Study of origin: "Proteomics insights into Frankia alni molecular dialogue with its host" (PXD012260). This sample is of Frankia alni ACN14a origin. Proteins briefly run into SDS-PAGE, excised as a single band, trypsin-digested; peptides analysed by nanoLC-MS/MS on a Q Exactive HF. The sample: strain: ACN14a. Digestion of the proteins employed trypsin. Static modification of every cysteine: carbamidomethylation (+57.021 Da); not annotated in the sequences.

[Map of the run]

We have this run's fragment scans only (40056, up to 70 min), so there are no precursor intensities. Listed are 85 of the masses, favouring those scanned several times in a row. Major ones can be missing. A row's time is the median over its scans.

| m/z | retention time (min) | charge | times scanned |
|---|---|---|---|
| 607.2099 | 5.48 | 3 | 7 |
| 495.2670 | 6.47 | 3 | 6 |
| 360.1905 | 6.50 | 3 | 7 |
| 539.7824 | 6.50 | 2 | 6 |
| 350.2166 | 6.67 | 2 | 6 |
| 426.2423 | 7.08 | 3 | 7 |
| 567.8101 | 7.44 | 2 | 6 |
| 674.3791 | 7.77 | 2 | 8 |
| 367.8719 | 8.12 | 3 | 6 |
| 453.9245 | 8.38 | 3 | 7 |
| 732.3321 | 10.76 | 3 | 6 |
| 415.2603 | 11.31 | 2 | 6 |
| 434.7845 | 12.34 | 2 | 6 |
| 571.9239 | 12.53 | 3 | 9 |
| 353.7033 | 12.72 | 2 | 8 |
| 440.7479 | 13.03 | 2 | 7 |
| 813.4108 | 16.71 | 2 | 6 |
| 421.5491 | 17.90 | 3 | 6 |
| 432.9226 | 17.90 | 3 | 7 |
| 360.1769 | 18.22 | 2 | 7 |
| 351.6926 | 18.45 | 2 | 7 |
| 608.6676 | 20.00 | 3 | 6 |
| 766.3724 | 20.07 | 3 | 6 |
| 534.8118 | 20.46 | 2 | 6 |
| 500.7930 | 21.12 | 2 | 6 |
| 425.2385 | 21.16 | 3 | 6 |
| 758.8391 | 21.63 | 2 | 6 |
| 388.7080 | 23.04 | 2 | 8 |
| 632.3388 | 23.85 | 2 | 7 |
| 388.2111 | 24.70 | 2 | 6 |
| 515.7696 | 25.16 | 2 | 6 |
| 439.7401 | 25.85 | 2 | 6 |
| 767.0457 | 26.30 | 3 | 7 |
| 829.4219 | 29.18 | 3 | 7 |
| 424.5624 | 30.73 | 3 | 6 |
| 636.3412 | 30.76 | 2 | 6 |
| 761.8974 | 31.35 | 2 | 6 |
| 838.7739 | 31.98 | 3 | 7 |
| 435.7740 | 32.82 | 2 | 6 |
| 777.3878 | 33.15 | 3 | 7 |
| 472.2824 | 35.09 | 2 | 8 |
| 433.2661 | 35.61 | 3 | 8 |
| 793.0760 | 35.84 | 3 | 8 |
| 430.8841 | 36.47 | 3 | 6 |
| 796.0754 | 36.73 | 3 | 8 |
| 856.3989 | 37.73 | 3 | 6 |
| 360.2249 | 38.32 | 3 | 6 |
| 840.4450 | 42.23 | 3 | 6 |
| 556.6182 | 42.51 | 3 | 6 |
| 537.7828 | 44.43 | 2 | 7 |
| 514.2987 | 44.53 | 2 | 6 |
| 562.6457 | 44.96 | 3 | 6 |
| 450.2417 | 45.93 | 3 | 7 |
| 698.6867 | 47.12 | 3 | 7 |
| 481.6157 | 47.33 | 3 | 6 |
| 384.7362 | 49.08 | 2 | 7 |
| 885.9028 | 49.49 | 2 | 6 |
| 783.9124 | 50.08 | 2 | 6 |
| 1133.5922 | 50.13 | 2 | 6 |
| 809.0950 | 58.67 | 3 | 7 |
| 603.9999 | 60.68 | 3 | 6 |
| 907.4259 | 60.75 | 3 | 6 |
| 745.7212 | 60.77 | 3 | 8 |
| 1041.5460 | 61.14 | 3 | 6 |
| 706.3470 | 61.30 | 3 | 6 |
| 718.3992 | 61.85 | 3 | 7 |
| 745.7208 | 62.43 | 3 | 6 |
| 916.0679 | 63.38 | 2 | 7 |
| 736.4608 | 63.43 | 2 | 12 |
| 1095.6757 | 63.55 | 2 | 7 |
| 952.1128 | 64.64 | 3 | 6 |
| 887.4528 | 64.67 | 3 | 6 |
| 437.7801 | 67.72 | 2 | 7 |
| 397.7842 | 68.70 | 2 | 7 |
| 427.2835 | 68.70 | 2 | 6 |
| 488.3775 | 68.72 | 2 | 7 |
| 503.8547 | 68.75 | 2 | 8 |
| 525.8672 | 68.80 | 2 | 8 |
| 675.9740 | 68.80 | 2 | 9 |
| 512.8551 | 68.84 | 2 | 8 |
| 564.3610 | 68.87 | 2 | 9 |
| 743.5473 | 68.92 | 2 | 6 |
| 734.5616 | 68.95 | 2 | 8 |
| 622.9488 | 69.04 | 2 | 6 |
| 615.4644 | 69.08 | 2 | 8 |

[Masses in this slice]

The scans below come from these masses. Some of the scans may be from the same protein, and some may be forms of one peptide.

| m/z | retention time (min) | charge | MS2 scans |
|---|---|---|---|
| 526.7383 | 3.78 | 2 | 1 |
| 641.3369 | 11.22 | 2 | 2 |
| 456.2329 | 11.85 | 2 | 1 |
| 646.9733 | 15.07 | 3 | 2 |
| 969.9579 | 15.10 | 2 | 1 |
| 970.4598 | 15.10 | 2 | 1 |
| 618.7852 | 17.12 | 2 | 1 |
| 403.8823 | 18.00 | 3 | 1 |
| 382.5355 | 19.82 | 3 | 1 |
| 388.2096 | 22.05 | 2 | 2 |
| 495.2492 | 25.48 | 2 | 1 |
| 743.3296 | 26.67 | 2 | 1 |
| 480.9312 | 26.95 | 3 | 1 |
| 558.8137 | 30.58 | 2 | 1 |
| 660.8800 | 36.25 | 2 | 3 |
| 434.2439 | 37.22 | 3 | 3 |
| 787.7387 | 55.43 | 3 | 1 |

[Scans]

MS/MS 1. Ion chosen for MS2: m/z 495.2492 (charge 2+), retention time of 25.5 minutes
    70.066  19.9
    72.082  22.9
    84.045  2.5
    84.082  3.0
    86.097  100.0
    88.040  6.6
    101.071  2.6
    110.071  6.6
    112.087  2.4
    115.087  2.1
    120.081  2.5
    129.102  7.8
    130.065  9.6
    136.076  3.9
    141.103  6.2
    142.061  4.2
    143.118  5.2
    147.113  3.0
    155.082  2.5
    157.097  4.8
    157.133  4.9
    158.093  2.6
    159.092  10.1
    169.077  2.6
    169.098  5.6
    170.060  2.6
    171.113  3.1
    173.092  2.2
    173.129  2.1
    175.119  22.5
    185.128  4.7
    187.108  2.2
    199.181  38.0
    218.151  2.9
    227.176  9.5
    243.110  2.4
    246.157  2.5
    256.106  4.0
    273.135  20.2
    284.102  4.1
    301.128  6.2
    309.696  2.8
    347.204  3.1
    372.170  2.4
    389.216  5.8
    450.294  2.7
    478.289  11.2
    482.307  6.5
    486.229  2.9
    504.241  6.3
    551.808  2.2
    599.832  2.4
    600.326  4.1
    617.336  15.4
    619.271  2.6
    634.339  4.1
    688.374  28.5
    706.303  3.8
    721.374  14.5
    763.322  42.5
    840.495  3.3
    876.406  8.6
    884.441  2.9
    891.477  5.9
Assignments: 175.12: y_1 | 389.22: y_3 | 504.24: y_4 | 619.27: y_5 | 706.30: y_6 | 763.32: y_7 | 876.41: y_8 | 227.18: b_2 | 158.09: y_1-NH3 | 486.23: y_4-H2O | 199.18: a_2 | 143.12: internal LG-CO | 171.11: internal LG | 72.08: imm V | 86.10: imm L/I | 88.04: imm D | 112.09: imm R-NH3
Proposed sequence: ILGSDDVDR (very high)
From: Uncharacterized protein (FRAAL2859, Q0RLV1)

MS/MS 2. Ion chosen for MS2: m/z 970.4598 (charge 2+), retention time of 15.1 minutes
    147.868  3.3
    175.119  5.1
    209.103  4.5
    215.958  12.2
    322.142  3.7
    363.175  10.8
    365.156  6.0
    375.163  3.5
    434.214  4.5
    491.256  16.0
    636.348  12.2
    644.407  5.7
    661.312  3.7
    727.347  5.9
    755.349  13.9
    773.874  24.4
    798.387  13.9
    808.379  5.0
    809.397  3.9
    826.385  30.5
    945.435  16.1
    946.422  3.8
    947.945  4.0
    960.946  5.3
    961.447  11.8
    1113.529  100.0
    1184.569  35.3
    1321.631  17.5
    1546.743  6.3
Assignments: 175.12: y_1 | 491.26: y_4 | 945.44: y_8 | 1113.53: y_10 | 1184.57: y_11 | 1321.63: y_12 | 661.31: y_12²⁺ | 1546.74: y_14 | 773.87: y_14²⁺ | 809.40: y_15²⁺ | 322.14: b_3 | 755.35: b_7 | 826.39: b_8 | 375.16: b_4-H2O | 808.38: b_8-H2O | 798.39: a_8 | 960.95: precursor-H2O²⁺ | 961.45: precursor-NH3²⁺ | 209.10: internal HA | 434.21: internal APQH
Proposed sequence: YGTAPQHAPAPQNDTSQR as its M+1 isotope (high)
From: Uncharacterized protein (FRAAL2859, Q0RLV1)

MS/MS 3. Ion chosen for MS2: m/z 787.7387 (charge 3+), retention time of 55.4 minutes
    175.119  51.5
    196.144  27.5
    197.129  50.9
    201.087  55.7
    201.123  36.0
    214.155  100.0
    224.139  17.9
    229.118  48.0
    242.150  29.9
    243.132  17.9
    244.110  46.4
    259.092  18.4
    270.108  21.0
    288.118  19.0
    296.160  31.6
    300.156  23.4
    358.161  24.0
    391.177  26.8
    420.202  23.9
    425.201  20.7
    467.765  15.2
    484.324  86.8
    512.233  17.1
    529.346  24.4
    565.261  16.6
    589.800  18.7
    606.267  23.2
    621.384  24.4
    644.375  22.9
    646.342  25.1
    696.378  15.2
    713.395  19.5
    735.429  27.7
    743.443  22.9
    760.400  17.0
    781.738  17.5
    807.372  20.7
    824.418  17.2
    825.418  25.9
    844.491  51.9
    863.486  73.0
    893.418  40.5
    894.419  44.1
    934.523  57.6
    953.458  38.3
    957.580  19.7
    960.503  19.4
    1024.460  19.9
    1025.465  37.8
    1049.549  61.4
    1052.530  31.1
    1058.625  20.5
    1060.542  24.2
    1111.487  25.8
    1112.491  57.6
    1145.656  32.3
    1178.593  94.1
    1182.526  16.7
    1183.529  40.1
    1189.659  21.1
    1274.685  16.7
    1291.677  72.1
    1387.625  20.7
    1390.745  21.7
Assignments: 175.12: y_1 | 484.32: y_4 | 621.38: y_5 | 735.43: y_6 | 863.49: y_8 | 934.52: y_9 | 467.77: y_9²⁺ | 1049.55: y_10 | 1178.59: y_11 | 589.80: y_11²⁺ | 1291.68: y_12 | 646.34: y_12²⁺ | 1390.75: y_13 | 760.40: y_14²⁺ | 960.50: y_18²⁺ | 1060.54: y_20²⁺ | 242.15: b_2 | 224.14: b_2-H2O | 296.16: b_3-NH3 | 425.20: b_4-NH3 | 512.23: b_5-NH3 | 824.42: b_8-H2O | 953.46: b_9-H2O | 1052.53: b_10-H2O | 214.16: a_2 | 781.74: precursor-H2O³⁺ | 201.09: internal AE | 201.12: internal EV-CO | 229.12: internal EV | 243.13: internal LE | 259.09: internal EE | 270.11: internal AES-H2O | 288.12: internal AES | 358.16: internal EEV | 420.20: internal ANHP
Proposed sequence: QIAESALEEVIEDAGANHPIVR (very high)
From: Uncharacterized protein (FRAAL2859, Q0RLV1)

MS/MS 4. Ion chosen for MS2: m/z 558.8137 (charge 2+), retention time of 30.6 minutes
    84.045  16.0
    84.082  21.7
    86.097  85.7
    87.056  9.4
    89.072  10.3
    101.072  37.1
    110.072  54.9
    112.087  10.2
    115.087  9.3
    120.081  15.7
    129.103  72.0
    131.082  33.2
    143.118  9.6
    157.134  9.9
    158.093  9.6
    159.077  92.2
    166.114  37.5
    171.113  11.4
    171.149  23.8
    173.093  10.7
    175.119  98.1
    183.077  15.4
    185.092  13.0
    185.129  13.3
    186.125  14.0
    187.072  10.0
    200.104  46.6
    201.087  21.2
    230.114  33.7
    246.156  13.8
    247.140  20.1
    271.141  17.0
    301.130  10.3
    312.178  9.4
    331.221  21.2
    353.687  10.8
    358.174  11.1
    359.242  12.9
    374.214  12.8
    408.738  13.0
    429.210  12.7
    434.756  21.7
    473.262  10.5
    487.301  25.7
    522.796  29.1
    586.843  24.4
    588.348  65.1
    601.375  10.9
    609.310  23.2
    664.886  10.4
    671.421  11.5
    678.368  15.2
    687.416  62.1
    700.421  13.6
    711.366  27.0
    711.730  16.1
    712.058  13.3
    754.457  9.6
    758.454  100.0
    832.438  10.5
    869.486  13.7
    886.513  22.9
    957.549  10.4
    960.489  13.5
Assignments: 175.12: y_1 | 246.16: y_2 | 359.24: y_3 | 487.30: y_4 | 588.35: y_5 | 687.42: y_6 | 758.45: y_7 | 886.51: y_8 | 957.55: y_9 | 159.08: b_2 | 230.11: b_3 | 358.17: b_4 | 429.21: b_5 | 158.09: y_1-NH3 | 869.49: y_8-NH3 | 434.76: y_8-H2O²⁺ | 131.08: a_2 | 143.12: internal AV-CO | 157.13: internal LA-CO | 171.11: internal AV | 185.13: internal LA | 200.10: internal AQ | 271.14: internal AAQ | 84.05: imm Q-NH3 | 86.10: imm L/I | 101.07: imm Q | 112.09: imm R-NH3
Proposed sequence: SAAQAVTQLAR as its M+1 isotope (high)
From: Oxidoreductase (FRAAL5341, Q0REX8)

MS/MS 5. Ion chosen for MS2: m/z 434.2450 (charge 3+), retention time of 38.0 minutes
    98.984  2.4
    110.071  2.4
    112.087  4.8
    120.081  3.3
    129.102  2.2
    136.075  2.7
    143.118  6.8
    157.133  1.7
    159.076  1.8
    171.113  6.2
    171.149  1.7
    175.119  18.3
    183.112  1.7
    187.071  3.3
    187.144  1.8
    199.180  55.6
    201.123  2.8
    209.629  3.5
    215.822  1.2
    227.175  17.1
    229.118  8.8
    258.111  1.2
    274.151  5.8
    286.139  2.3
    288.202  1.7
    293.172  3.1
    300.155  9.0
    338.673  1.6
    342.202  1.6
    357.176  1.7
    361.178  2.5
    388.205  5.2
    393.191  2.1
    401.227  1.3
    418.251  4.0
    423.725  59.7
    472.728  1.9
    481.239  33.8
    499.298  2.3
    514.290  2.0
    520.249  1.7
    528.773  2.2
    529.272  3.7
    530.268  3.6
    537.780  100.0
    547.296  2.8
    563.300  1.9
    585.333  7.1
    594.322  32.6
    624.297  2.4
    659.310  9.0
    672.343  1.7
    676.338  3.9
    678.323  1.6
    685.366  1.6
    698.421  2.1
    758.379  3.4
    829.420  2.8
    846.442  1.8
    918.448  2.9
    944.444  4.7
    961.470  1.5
Assignments: 175.12: y_1 | 418.25: y_3 | 209.63: y_3²⁺ | 547.30: y_4 | 274.15: y_4²⁺ | 676.34: y_5 | 338.67: y_5²⁺ | 388.21: y_6²⁺ | 846.44: y_7 | 423.73: y_7²⁺ | 961.47: y_8 | 481.24: y_8²⁺ | 537.78: y_9²⁺ | 594.32: y_10²⁺ | 227.18: b_2 | 401.23: y_3-NH3 | 530.27: y_4-NH3 | 659.31: y_5-NH3 | 758.38: y_6-NH3 | 829.42: y_7-NH3 | 944.44: y_8-NH3 | 472.73: y_8-NH3²⁺ | 528.77: y_9-H2O²⁺ | 529.27: y_9-NH3²⁺ | 199.18: a_2 | 143.12: internal AV-CO | 159.08: internal DA-CO | 171.11: internal AV | 187.07: internal DA | 201.12: internal LD-CO | 229.12: internal LD | 286.14: internal DAV | 300.16: internal LDA | 342.20: internal LLD | 112.09: imm R-NH3
Proposed sequence: LLLDAVEESRR (very high)
From: Uncharacterized protein (FRAAL2859, Q0RLV1)

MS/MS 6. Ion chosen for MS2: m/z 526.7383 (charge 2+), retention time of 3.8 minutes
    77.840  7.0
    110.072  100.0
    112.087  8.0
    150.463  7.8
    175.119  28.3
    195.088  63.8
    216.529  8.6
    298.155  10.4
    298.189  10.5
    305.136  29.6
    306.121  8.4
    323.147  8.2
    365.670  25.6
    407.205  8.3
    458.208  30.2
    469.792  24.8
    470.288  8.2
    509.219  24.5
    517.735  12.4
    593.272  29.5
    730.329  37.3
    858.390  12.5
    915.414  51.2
Assignments: 175.12: y_1 | 407.21: y_3 | 593.27: y_5 | 730.33: y_6 | 365.67: y_6²⁺ | 858.39: y_7 | 915.41: y_8 | 458.21: y_8²⁺ | 195.09: b_2 | 323.15: b_3 | 305.14: b_3-H2O | 306.12: b_3-NH3 | 517.74: precursor-H2O²⁺ | 110.07: imm H | 112.09: imm R-NH3
Proposed sequence: HGQHGEMTR (very high)
From: Magnesium transport protein CorA (corA, Q0RSY6)

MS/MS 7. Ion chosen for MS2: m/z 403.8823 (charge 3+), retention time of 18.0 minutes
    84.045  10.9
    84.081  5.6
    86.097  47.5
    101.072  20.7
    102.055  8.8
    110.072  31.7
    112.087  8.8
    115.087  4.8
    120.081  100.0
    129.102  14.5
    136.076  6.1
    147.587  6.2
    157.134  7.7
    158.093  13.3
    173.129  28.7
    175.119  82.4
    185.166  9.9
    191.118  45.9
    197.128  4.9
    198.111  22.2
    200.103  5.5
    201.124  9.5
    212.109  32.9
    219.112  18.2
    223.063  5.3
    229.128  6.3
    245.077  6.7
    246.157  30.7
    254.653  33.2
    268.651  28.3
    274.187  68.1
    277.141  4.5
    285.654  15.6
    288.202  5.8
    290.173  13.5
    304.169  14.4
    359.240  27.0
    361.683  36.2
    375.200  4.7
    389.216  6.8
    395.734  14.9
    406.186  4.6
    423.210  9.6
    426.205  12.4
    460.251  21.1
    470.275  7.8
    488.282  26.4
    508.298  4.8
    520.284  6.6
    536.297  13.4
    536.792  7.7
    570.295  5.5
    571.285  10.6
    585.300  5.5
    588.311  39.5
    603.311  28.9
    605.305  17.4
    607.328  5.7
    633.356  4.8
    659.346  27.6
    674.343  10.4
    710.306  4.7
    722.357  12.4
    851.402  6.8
Assignments: 175.12: y_1 | 246.16: y_2 | 359.24: y_3 | 488.28: y_4 | 603.31: y_5 | 674.34: y_6 | 536.79: y_9²⁺ | 147.59: b_2²⁺ | 423.21: b_3 | 212.11: b_3²⁺ | 536.30: b_4 | 268.65: b_4²⁺ | 607.33: b_5 | 304.17: b_5²⁺ | 722.36: b_6 | 361.68: b_6²⁺ | 851.40: b_7 | 426.21: b_7²⁺ | 158.09: y_1-NH3 | 229.13: y_2-NH3 | 470.28: y_4-H2O | 585.30: y_5-H2O | 277.14: b_2-NH3 | 406.19: b_3-NH3 | 508.30: a_4 | 245.08: internal DE | 84.05: imm E-H2O | 86.10: imm L/I | 102.06: imm E | 110.07: imm H | 112.09: imm R-NH3
Proposed sequence: HRELADEIAR (very high)
From: Uncharacterized protein (FRAAL2859, Q0RLV1)

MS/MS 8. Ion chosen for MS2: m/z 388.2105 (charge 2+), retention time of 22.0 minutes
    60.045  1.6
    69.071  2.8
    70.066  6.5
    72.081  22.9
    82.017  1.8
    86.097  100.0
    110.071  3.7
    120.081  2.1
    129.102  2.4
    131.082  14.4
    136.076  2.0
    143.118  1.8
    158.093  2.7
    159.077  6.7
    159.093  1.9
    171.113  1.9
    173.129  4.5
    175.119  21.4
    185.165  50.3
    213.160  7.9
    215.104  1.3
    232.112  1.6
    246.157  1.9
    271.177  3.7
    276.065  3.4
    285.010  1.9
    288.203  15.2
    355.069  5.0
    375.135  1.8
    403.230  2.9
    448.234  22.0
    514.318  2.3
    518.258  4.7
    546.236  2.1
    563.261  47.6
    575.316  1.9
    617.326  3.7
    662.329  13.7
Assignments: 175.12: y_1 | 448.23: y_4 | 563.26: y_5 | 662.33: y_6 | 213.16: b_2 | 158.09: y_1-NH3 | 546.24: y_5-NH3 | 185.17: a_2 | 215.10: internal VD | 72.08: imm V | 86.10: imm L/I
Proposed sequence: LVDAAMR (high)
From: Magnesium transport protein CorA (corA, Q0RSY6)

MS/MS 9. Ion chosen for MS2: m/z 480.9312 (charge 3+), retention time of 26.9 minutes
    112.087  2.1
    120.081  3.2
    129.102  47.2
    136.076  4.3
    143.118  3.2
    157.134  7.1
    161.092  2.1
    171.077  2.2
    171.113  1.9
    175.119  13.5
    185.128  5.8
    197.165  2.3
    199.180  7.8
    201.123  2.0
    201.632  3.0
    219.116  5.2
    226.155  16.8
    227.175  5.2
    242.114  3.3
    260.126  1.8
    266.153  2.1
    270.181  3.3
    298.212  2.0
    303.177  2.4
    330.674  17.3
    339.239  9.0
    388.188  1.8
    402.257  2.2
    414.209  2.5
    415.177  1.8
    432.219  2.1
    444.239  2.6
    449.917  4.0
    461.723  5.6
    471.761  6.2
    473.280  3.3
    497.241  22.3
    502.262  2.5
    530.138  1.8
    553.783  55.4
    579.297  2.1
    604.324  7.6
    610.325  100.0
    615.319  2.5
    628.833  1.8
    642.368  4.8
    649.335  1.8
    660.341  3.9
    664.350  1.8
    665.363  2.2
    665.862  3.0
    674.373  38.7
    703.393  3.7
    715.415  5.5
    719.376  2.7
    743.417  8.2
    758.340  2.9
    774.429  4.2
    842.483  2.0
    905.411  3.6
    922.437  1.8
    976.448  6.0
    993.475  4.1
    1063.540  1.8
Assignments: 642.37: y_6 | 743.42: y_7 | 842.48: y_8 | 579.30: y_11²⁺ | 628.83: y_12²⁺ | 664.35: y_13²⁺ | 185.13: b_2 | 129.10: y_1-H2O | 226.16: y_2-H2O | 157.13: a_2 | 112.09: imm R-NH3
Proposed sequence: LAVEDAVTGGQRPK (high)
From: Magnesium transport protein CorA (corA, Q0RSY6)

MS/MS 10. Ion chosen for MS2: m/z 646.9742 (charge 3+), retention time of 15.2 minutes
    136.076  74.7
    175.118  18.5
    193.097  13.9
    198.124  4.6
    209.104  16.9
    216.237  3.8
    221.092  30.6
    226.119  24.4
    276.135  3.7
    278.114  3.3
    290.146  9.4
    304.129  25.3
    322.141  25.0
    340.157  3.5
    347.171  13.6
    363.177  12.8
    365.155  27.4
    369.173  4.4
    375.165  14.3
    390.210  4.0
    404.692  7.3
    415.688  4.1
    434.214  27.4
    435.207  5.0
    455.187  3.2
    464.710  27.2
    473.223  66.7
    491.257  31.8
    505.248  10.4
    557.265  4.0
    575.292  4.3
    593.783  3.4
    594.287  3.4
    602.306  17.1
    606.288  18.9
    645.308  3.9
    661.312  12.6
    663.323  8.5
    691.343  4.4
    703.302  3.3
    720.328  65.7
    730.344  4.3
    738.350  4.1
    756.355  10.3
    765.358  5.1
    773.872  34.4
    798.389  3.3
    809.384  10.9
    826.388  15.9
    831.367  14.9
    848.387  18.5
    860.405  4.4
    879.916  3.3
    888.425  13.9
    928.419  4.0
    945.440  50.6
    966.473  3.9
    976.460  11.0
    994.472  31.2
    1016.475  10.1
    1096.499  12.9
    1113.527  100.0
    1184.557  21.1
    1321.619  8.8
Assignments: 175.12: y_1 | 390.21: y_3 | 491.26: y_4 | 606.29: y_5 | 720.33: y_6 | 848.39: y_7 | 945.44: y_8 | 473.22: y_8²⁺ | 1016.48: y_9 | 1113.53: y_10 | 557.27: y_10²⁺ | 1184.56: y_11 | 1321.62: y_12 | 661.31: y_12²⁺ | 773.87: y_14²⁺ | 809.38: y_15²⁺ | 888.43: y_17²⁺ | 221.09: b_2 | 322.14: b_3 | 826.39: b_8 | 994.47: b_10 | 703.30: y_6-NH3 | 831.37: y_7-NH3 | 415.69: y_7-H2O²⁺ | 928.42: y_8-NH3 | 464.71: y_8-NH3²⁺ | 1096.50: y_10-NH3 | 765.36: y_14-NH3²⁺ | 879.92: y_17-NH3²⁺ | 304.13: b_3-H2O | 375.17: b_4-H2O | 369.17: b_7-H2O²⁺ | 404.69: b_8-H2O²⁺ | 976.46: b_10-H2O | 193.10: a_2 | 798.39: a_8 | 966.47: a_10 | 198.12: internal PQ-CO | 209.10: internal HA | 226.12: internal PQ | 363.18: internal PQH | 434.21: internal APQH | 455.19: internal PQND | 602.31: internal PQHAPA | 136.08: imm Y
Proposed sequence: YGTAPQHAPAPQNDTSQR (very high)
From: Uncharacterized protein (FRAAL2859, Q0RLV1)

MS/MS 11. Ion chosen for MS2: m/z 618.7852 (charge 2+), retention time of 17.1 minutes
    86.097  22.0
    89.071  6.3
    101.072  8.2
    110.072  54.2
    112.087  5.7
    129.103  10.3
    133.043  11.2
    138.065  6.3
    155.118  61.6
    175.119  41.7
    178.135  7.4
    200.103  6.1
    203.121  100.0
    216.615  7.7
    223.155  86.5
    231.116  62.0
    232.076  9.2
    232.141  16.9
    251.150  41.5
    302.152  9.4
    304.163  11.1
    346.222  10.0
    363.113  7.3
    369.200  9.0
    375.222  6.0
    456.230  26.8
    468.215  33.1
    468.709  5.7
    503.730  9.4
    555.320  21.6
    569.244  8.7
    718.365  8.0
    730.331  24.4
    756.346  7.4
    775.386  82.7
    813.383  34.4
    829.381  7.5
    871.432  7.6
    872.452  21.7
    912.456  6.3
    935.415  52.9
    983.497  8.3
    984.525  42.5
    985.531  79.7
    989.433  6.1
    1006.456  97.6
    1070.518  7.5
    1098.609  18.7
Assignments: 175.12: y_1 | 232.14: y_2 | 369.20: y_3 | 456.23: y_4 | 718.37: y_6 | 775.39: y_7 | 935.42: y_8 | 468.22: y_8²⁺ | 1006.46: y_9 | 503.73: y_9²⁺ | 569.24: y_10²⁺ | 231.12: b_2 | 302.15: b_3 | 989.43: y_9-NH3 | 203.12: a_2 | 232.08: internal AC | 363.11: internal MAC | 110.07: imm H | 112.09: imm R-NH3 | 133.04: imm C(cam)
Proposed sequence: VMACGVYSHGR (very high)
From: Magnesium transport protein CorA (corA, Q0RSY6)

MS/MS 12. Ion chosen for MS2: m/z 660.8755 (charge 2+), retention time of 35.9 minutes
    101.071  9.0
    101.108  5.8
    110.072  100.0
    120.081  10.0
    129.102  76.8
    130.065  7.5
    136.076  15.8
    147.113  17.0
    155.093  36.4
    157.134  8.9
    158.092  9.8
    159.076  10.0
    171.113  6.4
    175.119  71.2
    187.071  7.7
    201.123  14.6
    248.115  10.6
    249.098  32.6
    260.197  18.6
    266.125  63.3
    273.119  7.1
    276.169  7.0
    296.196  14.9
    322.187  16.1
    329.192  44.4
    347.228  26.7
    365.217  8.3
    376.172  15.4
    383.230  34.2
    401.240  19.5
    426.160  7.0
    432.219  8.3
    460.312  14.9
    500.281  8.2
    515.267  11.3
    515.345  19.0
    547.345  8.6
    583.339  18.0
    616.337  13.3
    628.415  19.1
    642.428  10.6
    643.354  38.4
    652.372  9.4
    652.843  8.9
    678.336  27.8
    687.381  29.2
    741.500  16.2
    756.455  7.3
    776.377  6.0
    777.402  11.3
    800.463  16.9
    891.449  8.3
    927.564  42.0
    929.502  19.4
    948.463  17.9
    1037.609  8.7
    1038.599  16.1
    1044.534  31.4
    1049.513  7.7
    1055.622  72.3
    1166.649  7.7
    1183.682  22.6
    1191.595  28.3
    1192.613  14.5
Assignments: 175.12: y_1 | 628.42: y_6 | 741.50: y_7 | 927.56: y_9 | 1055.62: y_10 | 1183.68: y_11 | 266.13: b_2 | 432.22: b_8²⁺ | 158.09: y_1-NH3 | 1037.61: y_10-H2O | 1038.60: y_10-NH3 | 1166.65: y_11-NH3 | 583.34: y_11-H2O²⁺ | 248.12: b_2-H2O | 249.10: b_2-NH3 | 376.17: b_3-H2O | 159.08: internal GE-CO | 171.11: internal IG | 187.07: internal GE | 101.07: imm Q | 110.07: imm H
Proposed sequence: HQQGEIIGAVLR (very high)
From: Uncharacterized protein (FRAAL2859, Q0RLV1)
Likely co-fragmented peptide: KFDELAAIQER (2+), giving 276.17: b_2 | 616.34: y_5 | 687.38: y_6 | 800.46: y_7 | 929.50: y_8 | 1044.53: y_9 | 1191.60: y_10

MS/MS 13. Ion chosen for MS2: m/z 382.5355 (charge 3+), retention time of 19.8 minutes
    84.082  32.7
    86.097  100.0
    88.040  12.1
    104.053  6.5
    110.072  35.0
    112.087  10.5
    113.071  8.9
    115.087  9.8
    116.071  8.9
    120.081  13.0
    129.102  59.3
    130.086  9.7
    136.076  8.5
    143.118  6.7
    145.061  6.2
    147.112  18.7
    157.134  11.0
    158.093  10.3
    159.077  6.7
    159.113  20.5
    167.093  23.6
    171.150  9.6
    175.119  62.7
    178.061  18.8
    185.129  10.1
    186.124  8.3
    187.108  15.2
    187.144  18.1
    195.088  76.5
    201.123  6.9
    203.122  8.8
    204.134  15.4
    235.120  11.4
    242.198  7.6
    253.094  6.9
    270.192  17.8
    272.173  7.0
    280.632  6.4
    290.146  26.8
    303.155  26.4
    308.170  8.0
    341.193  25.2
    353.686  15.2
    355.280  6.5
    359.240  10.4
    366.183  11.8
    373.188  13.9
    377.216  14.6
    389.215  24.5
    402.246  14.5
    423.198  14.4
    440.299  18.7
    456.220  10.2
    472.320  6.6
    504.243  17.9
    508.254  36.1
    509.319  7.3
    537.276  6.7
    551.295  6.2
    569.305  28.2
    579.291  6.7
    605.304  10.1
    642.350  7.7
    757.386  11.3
Against scan 1, the neutral mass is about 156.10 Da heavier. Recurring here: scan 1's y_1, y_3 and y_4.
Assignments: 175.12: y_1 | 290.15: y_2 | 389.22: y_3 | 504.24: y_4 | 270.19: b_2 | 440.30: b_4 | 757.39: b_7 | 158.09: y_1-NH3 | 509.32: b_5-H2O | 242.20: a_2 | 355.28: a_3 | 86.10: imm L/I | 88.04: imm D | 112.09: imm R-NH3
Proposed sequence: RILGSDDVDR (very high)
From: Uncharacterized protein (FRAAL2859, Q0RLV1)

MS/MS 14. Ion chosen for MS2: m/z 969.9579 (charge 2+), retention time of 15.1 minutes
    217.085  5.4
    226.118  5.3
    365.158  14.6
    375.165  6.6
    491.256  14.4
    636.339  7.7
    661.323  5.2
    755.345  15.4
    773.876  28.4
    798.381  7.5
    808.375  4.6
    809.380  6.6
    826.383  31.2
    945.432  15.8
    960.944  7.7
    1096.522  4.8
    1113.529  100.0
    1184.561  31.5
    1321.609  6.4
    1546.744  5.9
Same neutral mass as scan 10, in a different charge state and at about the same time. Shared peaks include scan 10's y_4, y_8, y_10, y_11, y_12, y_12²⁺, y_14²⁺ and y_15²⁺.
Assignments: 491.26: y_4 | 945.43: y_8 | 1113.53: y_10 | 1184.56: y_11 | 1321.61: y_12 | 661.32: y_12²⁺ | 1546.74: y_14 | 773.88: y_14²⁺ | 809.38: y_15²⁺ | 755.35: b_7 | 826.38: b_8 | 1096.52: y_10-NH3 | 375.17: b_4-H2O | 808.38: b_8-H2O | 960.94: precursor-H2O²⁺ | 226.12: internal PQ
Proposed sequence: YGTAPQHAPAPQNDTSQR (high)
From: Uncharacterized protein (FRAAL2859, Q0RLV1)

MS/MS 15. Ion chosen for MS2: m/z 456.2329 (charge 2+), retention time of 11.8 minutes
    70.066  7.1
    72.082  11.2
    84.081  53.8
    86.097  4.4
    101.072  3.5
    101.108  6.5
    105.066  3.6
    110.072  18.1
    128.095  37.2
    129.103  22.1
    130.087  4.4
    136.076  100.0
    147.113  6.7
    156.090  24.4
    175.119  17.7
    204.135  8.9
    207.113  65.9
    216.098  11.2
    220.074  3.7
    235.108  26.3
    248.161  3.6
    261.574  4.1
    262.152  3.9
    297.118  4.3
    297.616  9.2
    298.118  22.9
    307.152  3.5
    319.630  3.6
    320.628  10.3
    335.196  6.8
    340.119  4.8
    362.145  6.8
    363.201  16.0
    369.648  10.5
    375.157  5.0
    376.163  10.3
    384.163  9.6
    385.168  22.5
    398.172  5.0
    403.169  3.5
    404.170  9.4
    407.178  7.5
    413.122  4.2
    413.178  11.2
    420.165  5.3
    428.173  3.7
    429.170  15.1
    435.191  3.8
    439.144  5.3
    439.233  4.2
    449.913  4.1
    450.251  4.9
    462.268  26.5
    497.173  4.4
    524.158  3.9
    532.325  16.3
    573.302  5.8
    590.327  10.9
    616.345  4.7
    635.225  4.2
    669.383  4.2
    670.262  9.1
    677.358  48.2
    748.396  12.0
Assignments: 175.12: y_1 | 262.15: y_2 | 363.20: y_3 | 462.27: y_4 | 590.33: y_5 | 677.36: y_6 | 748.40: y_7 | 235.11: b_2 | 573.30: y_5-NH3 | 207.11: a_2 | 216.10: internal SQ | 72.08: imm V | 101.07: imm Q | 136.08: imm Y
Proposed sequence: YASQVTSR (very high)
From: Uncharacterized protein (FRAAL2859, Q0RLV1)

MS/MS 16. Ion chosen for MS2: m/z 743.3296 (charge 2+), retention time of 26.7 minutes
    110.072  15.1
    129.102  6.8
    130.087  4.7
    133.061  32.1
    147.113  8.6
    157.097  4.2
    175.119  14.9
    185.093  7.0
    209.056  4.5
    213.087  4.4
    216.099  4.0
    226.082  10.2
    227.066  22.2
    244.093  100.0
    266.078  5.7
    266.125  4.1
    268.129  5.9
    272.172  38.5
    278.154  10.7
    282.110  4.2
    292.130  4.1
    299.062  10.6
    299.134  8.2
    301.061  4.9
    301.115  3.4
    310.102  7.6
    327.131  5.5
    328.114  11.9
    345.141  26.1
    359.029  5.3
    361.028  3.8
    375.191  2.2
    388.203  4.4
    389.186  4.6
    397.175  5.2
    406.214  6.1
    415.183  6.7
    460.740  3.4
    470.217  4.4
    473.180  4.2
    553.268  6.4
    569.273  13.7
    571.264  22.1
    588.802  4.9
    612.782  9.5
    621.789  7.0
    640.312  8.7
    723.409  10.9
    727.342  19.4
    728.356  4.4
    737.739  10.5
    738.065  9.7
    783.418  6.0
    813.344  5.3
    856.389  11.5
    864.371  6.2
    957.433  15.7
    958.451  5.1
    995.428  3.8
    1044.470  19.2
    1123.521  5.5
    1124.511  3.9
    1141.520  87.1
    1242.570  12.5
Assignments: 147.11: y_1 | 278.15: y_2 | 406.21: y_3 | 569.27: y_4 | 640.31: y_5 | 727.34: y_6 | 856.39: y_7 | 957.43: y_8 | 1044.47: y_9 | 1141.52: y_10 | 571.26: y_10²⁺ | 1242.57: y_11 | 621.79: y_11²⁺ | 244.09: b_2 | 345.14: b_3 | 129.10: y_1-H2O | 130.09: y_1-NH3 | 388.20: y_3-H2O | 389.19: y_3-NH3 | 470.22: y_8-H2O²⁺ | 1123.52: y_10-H2O | 612.78: y_11-H2O²⁺ | 226.08: b_2-H2O | 227.07: b_2-NH3 | 327.13: b_3-H2O | 328.11: b_3-NH3 | 216.10: a_2 | 157.10: internal PS-CO | 185.09: internal PS | 292.13: internal YQ | 415.18: internal PSTE
Proposed sequence: DQTPSTESAYQMK (very high)
From: Magnesium transport protein CorA (corA, Q0RSY6)

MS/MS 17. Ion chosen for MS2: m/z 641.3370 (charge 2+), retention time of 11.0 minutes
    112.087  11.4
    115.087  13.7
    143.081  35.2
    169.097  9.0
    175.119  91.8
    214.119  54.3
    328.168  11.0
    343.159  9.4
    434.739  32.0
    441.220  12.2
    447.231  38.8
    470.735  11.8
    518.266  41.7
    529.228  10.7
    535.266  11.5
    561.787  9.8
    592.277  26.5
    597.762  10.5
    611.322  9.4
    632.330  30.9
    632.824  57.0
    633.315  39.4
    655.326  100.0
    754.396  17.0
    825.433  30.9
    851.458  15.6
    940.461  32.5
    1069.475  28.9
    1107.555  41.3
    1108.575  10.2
Assignments: 175.12: y_1 | 441.22: y_3 | 434.74: y_7²⁺ | 143.08: b_2 | 214.12: b_3 | 1107.56: b_11 | 561.79: y_10-NH3²⁺ | 115.09: a_2 | 632.33: precursor-H2O²⁺ | 632.82: precursor-NH3²⁺ | 343.16: internal AAAE | 112.09: imm R-NH3
Proposed sequence: AAAAESALRHER (high)
From: Uncharacterized protein (FRAAL2859, Q0RLV1)

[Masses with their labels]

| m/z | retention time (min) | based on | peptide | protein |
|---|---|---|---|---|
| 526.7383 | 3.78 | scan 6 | HGQHGEMTR | corA |
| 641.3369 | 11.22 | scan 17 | AAAAESALRHER | Uncharacterized protein (Q0RLV1) |
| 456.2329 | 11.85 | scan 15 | YASQVTSR | Uncharacterized protein (Q0RLV1) |
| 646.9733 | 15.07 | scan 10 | YGTAPQHAPAPQNDTSQR | Uncharacterized protein (Q0RLV1) |
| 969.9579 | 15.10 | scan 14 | YGTAPQHAPAPQNDTSQR | Uncharacterized protein (Q0RLV1) |
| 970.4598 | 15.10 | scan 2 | YGTAPQHAPAPQNDTSQR as its M+1 isotope | Uncharacterized protein (Q0RLV1) |
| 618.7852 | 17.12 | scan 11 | VMACGVYSHGR | corA |
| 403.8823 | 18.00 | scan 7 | HRELADEIAR | Uncharacterized protein (Q0RLV1) |
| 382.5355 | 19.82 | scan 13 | RILGSDDVDR | Uncharacterized protein (Q0RLV1) |
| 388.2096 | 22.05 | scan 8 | LVDAAMR | corA |
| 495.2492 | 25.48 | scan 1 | ILGSDDVDR | Uncharacterized protein (Q0RLV1) |
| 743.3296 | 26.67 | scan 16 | DQTPSTESAYQMK | corA |
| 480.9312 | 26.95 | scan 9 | LAVEDAVTGGQRPK | corA |
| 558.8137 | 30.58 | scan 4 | SAAQAVTQLAR as its M+1 isotope | Oxidoreductase (Q0REX8) |
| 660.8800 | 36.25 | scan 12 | HQQGEIIGAVLR | Uncharacterized protein (Q0RLV1) |
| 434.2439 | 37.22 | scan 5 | LLLDAVEESRR | Uncharacterized protein (Q0RLV1) |
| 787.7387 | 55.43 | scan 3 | QIAESALEEVIEDAGANHPIVR | Uncharacterized protein (Q0RLV1) |

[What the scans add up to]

- Scans 1, 2, 3, 5, 7, 10, 12, 13, 14, 15 and 17: 9 peptides of Uncharacterized protein (FRAAL2859, Q0RLV1). These scans cover residues 41-60, 100-121, 130-140, 146-155, 165-176, 179-188 and 334-351 of its 500 residues.
- Scans 6, 8, 9, 11 and 16: 5 peptides of Magnesium transport protein CorA (corA, Q0RSY6). These scans cover residues 62-72, 119-132, 181-189, 242-254 and 281-287 of its 390 residues.